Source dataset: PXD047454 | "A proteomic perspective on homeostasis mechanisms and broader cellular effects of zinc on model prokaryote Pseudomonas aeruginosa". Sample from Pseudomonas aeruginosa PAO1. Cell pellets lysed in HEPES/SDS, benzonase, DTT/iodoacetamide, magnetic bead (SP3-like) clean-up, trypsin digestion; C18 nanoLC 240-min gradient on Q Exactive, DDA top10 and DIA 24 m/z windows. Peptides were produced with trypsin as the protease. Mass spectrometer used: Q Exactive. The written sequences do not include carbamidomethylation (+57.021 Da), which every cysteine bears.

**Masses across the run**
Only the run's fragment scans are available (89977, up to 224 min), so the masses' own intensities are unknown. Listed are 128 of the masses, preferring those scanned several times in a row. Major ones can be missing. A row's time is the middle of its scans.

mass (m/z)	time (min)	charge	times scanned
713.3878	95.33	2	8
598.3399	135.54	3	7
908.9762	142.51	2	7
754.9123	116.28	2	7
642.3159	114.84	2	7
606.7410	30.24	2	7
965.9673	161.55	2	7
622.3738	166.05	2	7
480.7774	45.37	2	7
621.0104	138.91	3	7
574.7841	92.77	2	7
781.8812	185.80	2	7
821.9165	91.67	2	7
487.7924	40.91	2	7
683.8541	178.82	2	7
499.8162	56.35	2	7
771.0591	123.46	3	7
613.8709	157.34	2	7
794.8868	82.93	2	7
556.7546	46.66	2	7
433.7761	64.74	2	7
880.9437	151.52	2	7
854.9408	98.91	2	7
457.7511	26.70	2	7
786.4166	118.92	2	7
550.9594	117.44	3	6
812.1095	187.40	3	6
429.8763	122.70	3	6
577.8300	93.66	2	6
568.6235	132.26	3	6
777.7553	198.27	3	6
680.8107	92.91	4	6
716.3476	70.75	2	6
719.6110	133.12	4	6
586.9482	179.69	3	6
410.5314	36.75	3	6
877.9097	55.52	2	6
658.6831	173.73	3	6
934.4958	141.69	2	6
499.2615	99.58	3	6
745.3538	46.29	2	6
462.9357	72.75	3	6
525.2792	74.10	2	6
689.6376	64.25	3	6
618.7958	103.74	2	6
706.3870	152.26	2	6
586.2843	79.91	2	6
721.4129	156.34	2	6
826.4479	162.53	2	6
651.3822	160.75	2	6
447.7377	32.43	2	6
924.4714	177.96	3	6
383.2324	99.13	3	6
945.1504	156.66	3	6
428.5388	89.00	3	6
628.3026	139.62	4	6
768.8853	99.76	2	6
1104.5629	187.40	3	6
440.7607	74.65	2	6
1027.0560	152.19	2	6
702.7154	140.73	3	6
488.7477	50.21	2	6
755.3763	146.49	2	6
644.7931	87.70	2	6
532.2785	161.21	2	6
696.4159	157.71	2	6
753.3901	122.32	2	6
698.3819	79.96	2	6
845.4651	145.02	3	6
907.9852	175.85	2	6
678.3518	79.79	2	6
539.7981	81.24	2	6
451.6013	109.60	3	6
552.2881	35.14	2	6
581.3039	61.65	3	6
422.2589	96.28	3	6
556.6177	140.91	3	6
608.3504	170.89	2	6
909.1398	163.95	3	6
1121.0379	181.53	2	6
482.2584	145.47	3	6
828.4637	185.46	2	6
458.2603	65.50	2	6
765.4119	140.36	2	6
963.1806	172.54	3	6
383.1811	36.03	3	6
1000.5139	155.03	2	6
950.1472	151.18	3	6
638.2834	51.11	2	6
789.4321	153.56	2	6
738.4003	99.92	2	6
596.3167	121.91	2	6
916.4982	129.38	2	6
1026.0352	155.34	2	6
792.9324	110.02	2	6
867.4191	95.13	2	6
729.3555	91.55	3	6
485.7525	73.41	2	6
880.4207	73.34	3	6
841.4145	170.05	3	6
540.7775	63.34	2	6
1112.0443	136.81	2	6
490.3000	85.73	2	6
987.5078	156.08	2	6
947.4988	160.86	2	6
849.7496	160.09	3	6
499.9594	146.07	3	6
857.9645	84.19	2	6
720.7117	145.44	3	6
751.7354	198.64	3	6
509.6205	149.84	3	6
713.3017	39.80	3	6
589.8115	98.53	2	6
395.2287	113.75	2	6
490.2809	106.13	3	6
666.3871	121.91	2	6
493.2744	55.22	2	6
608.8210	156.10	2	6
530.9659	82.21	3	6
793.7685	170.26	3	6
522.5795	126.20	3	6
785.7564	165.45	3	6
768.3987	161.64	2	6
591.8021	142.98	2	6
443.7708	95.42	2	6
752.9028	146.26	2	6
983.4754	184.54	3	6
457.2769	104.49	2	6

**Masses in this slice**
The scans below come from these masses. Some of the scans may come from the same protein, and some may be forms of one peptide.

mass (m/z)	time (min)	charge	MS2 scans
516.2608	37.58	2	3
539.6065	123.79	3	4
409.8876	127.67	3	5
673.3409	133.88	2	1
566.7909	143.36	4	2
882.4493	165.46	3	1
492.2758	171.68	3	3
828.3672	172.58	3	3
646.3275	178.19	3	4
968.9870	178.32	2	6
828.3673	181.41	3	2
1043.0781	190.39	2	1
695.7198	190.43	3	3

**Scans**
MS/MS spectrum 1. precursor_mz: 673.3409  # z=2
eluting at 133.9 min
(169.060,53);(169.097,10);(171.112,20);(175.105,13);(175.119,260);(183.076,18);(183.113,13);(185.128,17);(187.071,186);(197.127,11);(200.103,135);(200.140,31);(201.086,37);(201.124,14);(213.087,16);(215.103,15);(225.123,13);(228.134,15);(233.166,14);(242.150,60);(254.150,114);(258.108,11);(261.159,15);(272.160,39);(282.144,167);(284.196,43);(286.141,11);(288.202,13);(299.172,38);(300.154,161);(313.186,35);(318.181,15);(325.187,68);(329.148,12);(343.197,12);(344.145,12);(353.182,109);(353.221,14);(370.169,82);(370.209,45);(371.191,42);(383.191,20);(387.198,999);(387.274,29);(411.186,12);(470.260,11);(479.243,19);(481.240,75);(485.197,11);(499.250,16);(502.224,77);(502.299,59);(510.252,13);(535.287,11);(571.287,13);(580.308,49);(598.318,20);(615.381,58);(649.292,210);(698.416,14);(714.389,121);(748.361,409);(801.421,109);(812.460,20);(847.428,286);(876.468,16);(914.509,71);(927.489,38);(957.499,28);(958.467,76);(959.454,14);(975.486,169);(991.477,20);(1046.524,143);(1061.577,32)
Peptide call: EGLAQVVFDPDR
Chance of being right: 0.99
Ion assignments: 175.119 is y1 +R; 387.198 is y3 +PD; 502.224 is y4 +D; 649.292 is y5 +F; 748.361 is y6 +V; 847.428 is y7 +V; 975.486 is y8 +Q; 1046.524 is y9 +A; 580.308 is y10^2 +L; 187.071 is b2 +EG; 300.154 is b3 +L; 371.191 is b4 +A; 499.250 is b5 +Q; 598.318 is b6 +V; 370.169 is y3-NH3; 485.197 is y4-NH3; 958.467 is y8-NH3; 479.243 is y8-H2O^2; 169.060 is b2-H2O; 282.144 is b3-H2O; 353.182 is b4-H2O; 481.240 is b5-H2O; 272.160 is a3; 343.197 is a4; 171.112 is int(GL); 185.128 is int(LA); 200.103 is int(AQ); 200.140 is int(QV-CO); 213.087 is int(DP); 228.134 is int(QV); 299.172 is int(AQV); 370.209 is int(GLAQ)
Likely interfering peptide: LQAEVSDADVDNM(ox)LDVLR, 3+, precursor 673.66. Ions: 242.150 is b2; 288.202 is y2; 313.186 is b3; 387.274 is y3; 502.299 is y4; 615.381 is y5

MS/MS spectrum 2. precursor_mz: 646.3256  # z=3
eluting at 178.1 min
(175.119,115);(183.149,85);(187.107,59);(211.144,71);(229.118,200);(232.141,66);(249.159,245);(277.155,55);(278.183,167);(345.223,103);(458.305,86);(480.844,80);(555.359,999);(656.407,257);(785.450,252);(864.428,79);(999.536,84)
Peptide call: YLDDNGFLDVETPILGR
Chance of being right: 0.99
Ion assignments: 175.119 is y1 +R; 232.141 is y2 +G; 345.223 is y3 +L; 458.305 is y4 +I; 555.359 is y5 +P; 278.183 is y5^2; 656.407 is y6 +T; 785.450 is y7 +E; 999.536 is y9 +DV; 277.155 is b2 +YL; 249.159 is a2; 183.149 is int(PI-CO); 211.144 is int(PI); 229.118 is int(LD)

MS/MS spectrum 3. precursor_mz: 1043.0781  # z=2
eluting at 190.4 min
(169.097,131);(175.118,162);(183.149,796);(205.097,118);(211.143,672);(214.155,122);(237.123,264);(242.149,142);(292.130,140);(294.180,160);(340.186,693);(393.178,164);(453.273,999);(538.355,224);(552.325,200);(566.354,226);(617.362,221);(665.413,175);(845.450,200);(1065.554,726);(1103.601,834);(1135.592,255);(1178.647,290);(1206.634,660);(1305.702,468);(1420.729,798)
Peptide call: IPLELVDVADQLKEVEFK
Chance of being right: 0.90
Ion assignments: 294.180 is y2 +FK; 1135.592 is y9; 1206.634 is y10 +A; 1305.702 is y11 +V; 1420.729 is y12 +D; 211.143 is b2 +IP; 453.273 is b4 +LE; 566.354 is b5 +L; 183.149 is a2; 538.355 is a5; 214.155 is int(QL-CO); 242.149 is int(QL); 340.186 is int(PLE)

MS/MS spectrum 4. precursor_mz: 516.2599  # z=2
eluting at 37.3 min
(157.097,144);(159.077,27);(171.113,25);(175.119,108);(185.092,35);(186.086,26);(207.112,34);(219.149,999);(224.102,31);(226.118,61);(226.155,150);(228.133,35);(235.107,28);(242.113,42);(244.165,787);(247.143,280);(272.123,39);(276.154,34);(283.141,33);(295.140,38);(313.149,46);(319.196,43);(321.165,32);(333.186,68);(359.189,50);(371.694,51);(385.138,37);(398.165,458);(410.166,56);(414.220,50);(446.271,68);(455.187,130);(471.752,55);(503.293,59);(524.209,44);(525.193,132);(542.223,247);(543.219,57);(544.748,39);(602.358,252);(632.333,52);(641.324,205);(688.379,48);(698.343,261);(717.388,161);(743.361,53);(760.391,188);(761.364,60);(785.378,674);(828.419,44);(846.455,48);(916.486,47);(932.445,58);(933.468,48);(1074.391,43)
Peptide call: VFSGPANDPK
Chance of being right: 0.99
Ion assignments: 244.165 is y2 +PK; 359.189 is y3 +D; 641.324 is y6 +PAN; 321.165 is y6^2; 698.343 is y7 +G; 785.378 is y8 +S; 932.445 is y9 +F; 247.143 is b2 +VF; 226.155 is y2-H2O; 219.149 is a2; 186.086 is int(AN); 207.112 is int(FS-CO); 224.102 is int(SGP-H2O); 226.118 is int(GPA); 235.107 is int(FS); 242.113 is int(SGP); 283.141 is int(PAN); 313.149 is int(SGPA); 398.165 is int(PAND)

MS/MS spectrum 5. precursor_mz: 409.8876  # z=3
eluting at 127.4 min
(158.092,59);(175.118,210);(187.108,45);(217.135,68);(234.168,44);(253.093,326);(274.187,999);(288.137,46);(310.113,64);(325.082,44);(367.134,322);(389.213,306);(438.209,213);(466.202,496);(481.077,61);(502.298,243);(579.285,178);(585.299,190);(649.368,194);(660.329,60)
Peptide call: DHGGVIFLDVR
Chance of being right: 0.99
Ion assignments: 175.118 is y1 +R; 274.187 is y2 +V; 389.213 is y3 +D; 502.298 is y4 +L; 649.368 is y5 +F; 253.093 is b2 +DH; 310.113 is b3 +G; 367.134 is b4 +G; 466.202 is b5 +V; 579.285 is b6 +I; 158.092 is y1-NH3; 438.209 is a5

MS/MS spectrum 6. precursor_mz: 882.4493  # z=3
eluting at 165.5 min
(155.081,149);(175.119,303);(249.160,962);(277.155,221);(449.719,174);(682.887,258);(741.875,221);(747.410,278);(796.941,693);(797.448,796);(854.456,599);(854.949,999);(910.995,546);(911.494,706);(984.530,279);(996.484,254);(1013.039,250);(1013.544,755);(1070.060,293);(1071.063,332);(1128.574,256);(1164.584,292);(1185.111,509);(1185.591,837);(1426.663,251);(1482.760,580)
Peptide call: YLDDNGFLDVETPILGRPTPEGAR
Chance of being right: 0.90
Ion assignments: 175.119 is y1 +R; 682.887 is y13^2; 747.410 is y14^2 +E; 796.941 is y15^2 +V; 854.456 is y16^2 +D; 910.995 is y17^2 +L; 984.530 is y18^2 +F; 1013.039 is y19^2 +G; 1070.060 is y20^2 +N; 277.155 is b2 +YL; 249.160 is a2; 797.448 is y15^2 M+1; 911.494 is y17^2 M+1

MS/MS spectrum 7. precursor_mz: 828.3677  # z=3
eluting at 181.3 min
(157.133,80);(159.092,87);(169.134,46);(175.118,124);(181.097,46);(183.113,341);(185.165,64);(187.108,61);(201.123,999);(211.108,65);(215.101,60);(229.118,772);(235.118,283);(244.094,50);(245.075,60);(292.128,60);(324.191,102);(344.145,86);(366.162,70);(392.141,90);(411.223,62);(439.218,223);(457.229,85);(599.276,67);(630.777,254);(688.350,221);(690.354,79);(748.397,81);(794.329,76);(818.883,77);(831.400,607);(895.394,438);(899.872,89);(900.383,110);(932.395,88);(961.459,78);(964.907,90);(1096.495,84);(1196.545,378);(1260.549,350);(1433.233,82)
Peptide call: EVLDVEFDEFPHMPFEEAM(ox)R
Chance of being right: 0.90
Ion assignments: 175.118 is y1 +R; 895.394 is y7; 1260.549 is y10 +PHM; 630.777 is y10^2; 899.872 is y14^2; 229.118 is b2 +EV; 457.229 is b4 +LD; 831.400 is y7-CH4SO; 1196.545 is y10-CH4SO; 211.108 is b2-H2O; 324.191 is b3-H2O; 439.218 is b4-H2O; 201.123 is a2; 187.108 is int(DV-CO); 215.101 is int(DV); 235.118 is int(PH); 245.075 is int(DE); 344.145 is int(DVE); 392.141 is int(EFD)

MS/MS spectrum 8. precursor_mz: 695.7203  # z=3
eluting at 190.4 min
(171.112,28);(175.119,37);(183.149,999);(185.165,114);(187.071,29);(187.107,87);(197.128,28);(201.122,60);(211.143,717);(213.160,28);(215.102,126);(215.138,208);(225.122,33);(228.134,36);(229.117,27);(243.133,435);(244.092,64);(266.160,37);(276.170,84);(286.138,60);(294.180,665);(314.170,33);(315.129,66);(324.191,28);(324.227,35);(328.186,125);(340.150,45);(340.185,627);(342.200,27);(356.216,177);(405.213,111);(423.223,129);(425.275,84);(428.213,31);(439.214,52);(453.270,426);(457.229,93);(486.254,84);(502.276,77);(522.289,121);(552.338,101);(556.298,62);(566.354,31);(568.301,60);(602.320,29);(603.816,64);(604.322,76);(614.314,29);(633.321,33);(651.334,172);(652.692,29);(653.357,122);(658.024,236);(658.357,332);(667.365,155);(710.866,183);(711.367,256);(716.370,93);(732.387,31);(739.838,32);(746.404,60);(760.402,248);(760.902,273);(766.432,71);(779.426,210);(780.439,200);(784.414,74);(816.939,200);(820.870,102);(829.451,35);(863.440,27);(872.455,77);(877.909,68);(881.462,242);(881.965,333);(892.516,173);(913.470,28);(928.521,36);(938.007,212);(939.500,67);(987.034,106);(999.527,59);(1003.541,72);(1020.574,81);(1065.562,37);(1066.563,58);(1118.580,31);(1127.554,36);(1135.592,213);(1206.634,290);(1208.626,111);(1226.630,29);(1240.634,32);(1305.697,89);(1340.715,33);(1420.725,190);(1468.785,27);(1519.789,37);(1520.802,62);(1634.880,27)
The same neutral mass as scan 3, in a different charge state and at about the same time. Shared peaks include scan 3's b2, b4, b5, y2, y9, y10, y11 and y12.
Peptide call: IPLELVDVADQLKEVEFK
Chance of being right: 0.99
Ion assignments: 294.180 is y2 +FK; 423.223 is y3 +E; 522.289 is y4 +V; 651.334 is y5 +E; 779.426 is y6 +K; 892.516 is y7 +L; 1020.574 is y8 +Q; 1135.592 is y9 +D; 568.301 is y9^2; 1206.634 is y10 +A; 603.816 is y10^2; 1305.697 is y11 +V; 653.357 is y11^2; 1420.725 is y12 +D; 710.866 is y12^2; 1519.789 is y13 +V; 760.402 is y13^2; 816.939 is y14^2 +L; 881.462 is y15^2 +E; 938.007 is y16^2 +L; 658.024 is y17^3 +P; 211.143 is b2 +IP; 324.227 is b3 +L; 453.270 is b4 +E; 566.354 is b5 +L; 780.439 is b7 +VD; 276.170 is y2-H2O; 405.213 is y3-H2O; 633.321 is y5-H2O; 1003.541 is y8-NH3; 502.276 is y8-NH3^2; 1118.580 is y9-NH3; 872.455 is y15-H2O^2; 183.149 is a2; 425.275 is a4; 171.112 is int(VA); 185.165 is int(LV-CO); 187.071 is int(AD); 187.107 is int(VD-CO); 201.122 is int(EV-CO); 213.160 is int(LV); 215.102 is int(VD); 215.138 is int(LE-CO); 225.122 is int(LE-H2O); 229.117 is int(EV); 243.133 is int(LE); 244.092 is int(DQ); 286.138 is int(DVA); 314.170 is int(VDV); 315.129 is int(ADQ); 324.191 is int(ELV-H2O); 328.186 is int(LVD); 340.185 is int(PLE); 342.200 is int(ELV); 356.216 is int(LEL); 428.213 is int(ADQL); 457.229 is int(ELVD); 486.254 is int(KEVE); 552.338 is int(PLELV); 667.365 is int(PLELVD); 604.322 is y10^2 M+1; 658.357 is y17^3 M+1; 711.367 is y12^2 M+1; 760.902 is y13^2 M+1; 881.965 is y15^2 M+1; 1520.802 is y13 M+1
Likely interfering peptide: HKPEYTPHVDTGDYIVVINAEQVR, 4+, precursor 695.85. Ions: 175.119 is y1; 266.160 is b2; 602.320 is y5; 716.370 is y6; 829.451 is y7; 928.521 is y8

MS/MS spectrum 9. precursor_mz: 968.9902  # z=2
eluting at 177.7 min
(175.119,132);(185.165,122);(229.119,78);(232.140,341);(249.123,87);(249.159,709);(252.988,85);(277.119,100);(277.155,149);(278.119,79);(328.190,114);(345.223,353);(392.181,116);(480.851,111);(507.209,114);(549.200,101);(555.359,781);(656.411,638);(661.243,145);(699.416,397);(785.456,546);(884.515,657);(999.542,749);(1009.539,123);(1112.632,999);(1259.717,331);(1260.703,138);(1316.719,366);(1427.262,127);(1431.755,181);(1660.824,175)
The same neutral mass as scan 2, in a different charge state and at about the same time. Shared peaks include that scan's b2, y1, y2, y3, y5, y6, y7 and y9.
Peptide call: YLDDNGFLDVETPILGR
Chance of being right: 0.99
Ion assignments: 175.119 is y1 +R; 232.140 is y2 +G; 345.223 is y3 +L; 555.359 is y5 +PI; 656.411 is y6 +T; 785.456 is y7 +E; 884.515 is y8 +V; 999.542 is y9 +D; 1112.632 is y10 +L; 1259.717 is y11 +F; 1316.719 is y12 +G; 1660.824 is y15 +DDN; 277.155 is b2 +YL; 392.181 is b3 +D; 507.209 is b4 +D; 661.243 is b6-NH3; 249.159 is a2; 229.119 is int(LD)

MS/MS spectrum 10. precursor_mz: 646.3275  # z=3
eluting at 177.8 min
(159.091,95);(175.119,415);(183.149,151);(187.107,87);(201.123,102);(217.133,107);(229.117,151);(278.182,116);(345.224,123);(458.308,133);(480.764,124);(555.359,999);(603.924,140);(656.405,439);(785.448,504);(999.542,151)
The same neutral mass as scan 9, in a different charge state and at about the same time. Recurring here: scan 9's y1, y3, y5, y6, y7 and y9.
Peptide call: YLDDNGFLDVETPILGR
Chance of being right: 0.90
Ion assignments: 175.119 is y1 +R; 345.224 is y3 +LG; 458.308 is y4 +I; 555.359 is y5 +P; 278.182 is y5^2; 656.405 is y6 +T; 785.448 is y7 +E; 999.542 is y9 +DV; 201.123 is int(LD-CO); 229.117 is int(LD)

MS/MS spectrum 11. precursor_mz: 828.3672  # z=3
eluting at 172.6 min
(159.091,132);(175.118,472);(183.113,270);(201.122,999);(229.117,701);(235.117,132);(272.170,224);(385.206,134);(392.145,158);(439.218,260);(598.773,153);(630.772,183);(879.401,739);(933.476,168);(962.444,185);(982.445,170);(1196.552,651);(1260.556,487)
The same precursor as scan 7, but 9 min earlier. A modification may sit on another residue here, which would move the fragments between the two sites. Shared peaks include that scan's b2, y1, y10 and y10^2.
Peptide call: EVLDVEFDEFPHM(ox)PFEEAMR
Chance of being right: 0.60
Ion assignments: 175.118 is y1 +R; 879.401 is y7; 1260.556 is y10 +PHM(ox); 630.772 is y10^2; 229.117 is b2 +EV; 962.444 is y8-CH4SO; 1196.552 is y10-CH4SO; 439.218 is b4-H2O; 201.122 is a2; 235.117 is int(PH); 392.145 is int(EFD)

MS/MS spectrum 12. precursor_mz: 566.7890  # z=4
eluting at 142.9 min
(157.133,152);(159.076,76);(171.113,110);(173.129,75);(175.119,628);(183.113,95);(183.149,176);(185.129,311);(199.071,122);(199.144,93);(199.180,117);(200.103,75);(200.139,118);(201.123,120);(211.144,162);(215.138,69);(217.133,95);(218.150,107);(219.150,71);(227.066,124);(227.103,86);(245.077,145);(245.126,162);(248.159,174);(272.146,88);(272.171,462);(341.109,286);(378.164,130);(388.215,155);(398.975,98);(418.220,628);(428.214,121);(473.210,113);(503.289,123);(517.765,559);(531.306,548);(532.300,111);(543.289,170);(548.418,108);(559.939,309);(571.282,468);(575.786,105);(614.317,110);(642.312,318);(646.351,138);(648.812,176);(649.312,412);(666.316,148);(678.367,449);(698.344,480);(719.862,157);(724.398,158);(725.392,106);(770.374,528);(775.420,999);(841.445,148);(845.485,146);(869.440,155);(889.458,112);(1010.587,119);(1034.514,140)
Peptide call: DREGLAQVVFDPDRAETFAK
Chance of being right: 0.90
Ion assignments: 218.150 is y2 +AK; 183.113 is y3^2 +F; 1034.514 is y9; 517.765 is y9^2; 648.812 is y11^2 +FD; 698.344 is y12^2 +V; 571.282 is b5; 642.312 is b6 +A; 770.374 is b7 +Q; 869.440 is b8 +V; 200.139 is y2-H2O; 201.123 is y2-NH3; 649.312 is y6-NH3; 543.289 is a5; 841.445 is a8; 378.164 is int(ETF)

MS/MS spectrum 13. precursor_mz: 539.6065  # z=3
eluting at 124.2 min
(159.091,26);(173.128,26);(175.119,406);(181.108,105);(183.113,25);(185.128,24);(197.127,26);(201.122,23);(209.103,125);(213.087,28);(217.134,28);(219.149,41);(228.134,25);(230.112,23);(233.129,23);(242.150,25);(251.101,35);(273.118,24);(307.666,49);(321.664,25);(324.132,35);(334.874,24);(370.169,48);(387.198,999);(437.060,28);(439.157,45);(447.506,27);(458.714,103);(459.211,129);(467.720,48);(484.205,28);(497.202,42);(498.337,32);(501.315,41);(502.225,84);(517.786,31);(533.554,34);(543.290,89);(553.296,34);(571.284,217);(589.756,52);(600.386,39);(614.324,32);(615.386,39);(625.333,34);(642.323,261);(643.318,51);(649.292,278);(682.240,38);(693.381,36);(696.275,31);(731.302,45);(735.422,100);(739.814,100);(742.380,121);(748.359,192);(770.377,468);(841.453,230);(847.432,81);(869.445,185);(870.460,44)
Relative to scan 1, this peptide measures about 271.13 Da heavier. The peaks in common include scan 1's y1, y3, y4, y5, y6 and y7. Moved by the same mass: scan 1's b3 to 571.284 (b5 here), b4 to 642.323 (b6 here), b5 to 770.377 (b7 here), b6 to 869.445 (b8 here).
Peptide call: DREGLAQVVFDPDR
Chance of being right: 0.99
Ion assignments: 175.119 is y1 +R; 387.198 is y3 +PD; 502.225 is y4 +D; 649.292 is y5 +F; 748.359 is y6 +V; 847.432 is y7 +V; 571.284 is b5; 642.323 is b6 +A; 321.664 is b6^2; 770.377 is b7 +Q; 869.445 is b8 +V; 273.118 is y2-NH3; 370.169 is y3-NH3; 742.380 is y13-H2O^2; 543.290 is a5; 614.324 is a6; 841.453 is a8; 185.128 is int(LA); 213.087 is int(DP); 228.134 is int(QV); 242.150 is int(GLA)

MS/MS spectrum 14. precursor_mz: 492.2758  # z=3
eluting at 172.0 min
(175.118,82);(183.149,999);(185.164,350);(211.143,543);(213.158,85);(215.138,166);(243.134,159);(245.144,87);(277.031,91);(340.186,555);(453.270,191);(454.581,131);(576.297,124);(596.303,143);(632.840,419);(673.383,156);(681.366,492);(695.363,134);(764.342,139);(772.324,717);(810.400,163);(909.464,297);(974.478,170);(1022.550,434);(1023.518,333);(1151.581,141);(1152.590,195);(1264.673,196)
Relative to scan 8, the neutral mass is about 610.33 Da lighter. The peaks in common include scan 8's b2 and b4. Moved by the same mass, divided by the ion's charge: scan 8's y10 to 596.303 (y5 here), y11 to 695.363 (y6 here), y12 to 810.400 (y7 here), y13 to 909.464 (y8 here), y15^2 to 576.297 (y10^2 here).
Peptide call: IPLELVDVADQLK with a sodium ion in place of a proton (+21.982 Da); the site is not settled
Chance of being right: 0.90
Ion assignments: 596.303 is y5; 695.363 is y6 +V; 810.400 is y7 +D; 909.464 is y8 +V; 1022.550 is y9 +L; 1151.581 is y10 +E; 576.297 is y10^2; 1264.673 is y11 +L; 632.840 is y11^2; 681.366 is y12^2 +P; 454.581 is y12^3; 211.143 is b2 +IP; 453.270 is b4 +LE; 183.149 is a2; 185.164 is int(LV-CO); 213.158 is int(LV); 215.138 is int(LE-CO); 243.134 is int(LE); 340.186 is int(PLE); 1152.590 is y10 M+1

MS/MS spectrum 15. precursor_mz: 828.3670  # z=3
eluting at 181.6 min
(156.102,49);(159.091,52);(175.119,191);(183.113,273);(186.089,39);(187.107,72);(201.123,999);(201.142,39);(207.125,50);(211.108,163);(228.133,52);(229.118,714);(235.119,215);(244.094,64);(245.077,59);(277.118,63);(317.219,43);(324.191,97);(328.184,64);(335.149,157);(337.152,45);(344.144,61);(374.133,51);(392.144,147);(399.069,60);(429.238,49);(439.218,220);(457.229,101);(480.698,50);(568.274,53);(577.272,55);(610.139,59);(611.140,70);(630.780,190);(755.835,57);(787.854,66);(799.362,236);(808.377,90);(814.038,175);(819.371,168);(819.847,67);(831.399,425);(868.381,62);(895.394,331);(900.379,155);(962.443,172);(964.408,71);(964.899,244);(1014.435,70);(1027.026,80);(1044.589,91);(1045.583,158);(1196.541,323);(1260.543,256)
The same precursor as scan 7 and at about the same time. The peaks in common include that scan's b2, b4, y1, y7, y10 and y10^2.
Peptide call: EVLDVEFDEFPHMPFEEAM(ox)R
Chance of being right: 0.85
Ion assignments: 175.119 is y1 +R; 895.394 is y7; 1260.543 is y10 +PHM; 630.780 is y10^2; 964.408 is y15^2; 229.118 is b2 +EV; 457.229 is b4 +LD; 831.399 is y7-CH4SO; 962.443 is y8-CH4SO; 211.108 is b2-H2O; 324.191 is b3-H2O; 439.218 is b4-H2O; 201.123 is a2; 207.125 is int(PH-CO); 235.119 is int(PH); 245.077 is int(DE); 277.118 is int(EF); 328.184 is int(VLD); 344.144 is int(DVE); 374.133 is int(EFD-H2O); 392.144 is int(EFD)

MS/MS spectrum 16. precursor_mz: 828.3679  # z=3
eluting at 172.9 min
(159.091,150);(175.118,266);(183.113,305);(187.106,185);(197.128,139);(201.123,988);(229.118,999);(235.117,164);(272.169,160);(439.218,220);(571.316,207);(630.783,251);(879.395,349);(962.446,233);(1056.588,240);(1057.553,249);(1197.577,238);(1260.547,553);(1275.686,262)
The same precursor as scan 7, but 8 min earlier. A modification may sit on another residue here, which would move the fragments between the two sites. Shared peaks include that scan's b2, y1, y10 and y10^2.
Peptide call: EVLDVEFDEFPHM(ox)PFEEAMR
Chance of being right: 0.60
Ion assignments: 175.118 is y1 +R; 879.395 is y7; 1260.547 is y10 +PHM(ox); 630.783 is y10^2; 229.118 is b2 +EV; 439.218 is b4-H2O; 201.123 is a2; 235.117 is int(PH)

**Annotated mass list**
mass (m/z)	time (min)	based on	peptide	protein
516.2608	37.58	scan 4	VFSGPANDPK	aspS
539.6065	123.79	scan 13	DREGLAQVVFDPDR	aspS
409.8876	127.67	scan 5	DHGGVIFLDVR	aspS
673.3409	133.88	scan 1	EGLAQVVFDPDR	aspS
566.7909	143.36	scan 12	DREGLAQVVFDPDRAETFAK	aspS
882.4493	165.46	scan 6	YLDDNGFLDVETPILGRPTPEGAR	aspS
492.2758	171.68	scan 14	IPLELVDVADQLK and a sodium ion in place of a proton (+21.982 Da), position not fixed by the fragments	aspS
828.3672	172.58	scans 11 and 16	EVLDVEFDEFPHM(ox)PFEEAMR (uncertain)	aspS, if the peptide is right
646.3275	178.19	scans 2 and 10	YLDDNGFLDVETPILGR	aspS
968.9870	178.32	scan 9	YLDDNGFLDVETPILGR	aspS
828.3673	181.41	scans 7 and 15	EVLDVEFDEFPHMPFEEAM(ox)R	aspS
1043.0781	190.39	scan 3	IPLELVDVADQLKEVEFK	aspS
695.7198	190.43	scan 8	IPLELVDVADQLKEVEFK	aspS

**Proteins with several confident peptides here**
- Scans 1, 2, 3, 4, 5, 6, 7, 8, 9, 10, 12, 13, 14 and 15: 10 peptides of Aspartate--tRNA(Asp/Asn) ligase (aspS, Q51422). These scans cover residues 30-60, 154-177, 261-280 and 291-318 of its 591 residues. Scans 11 and 16 may belong here too.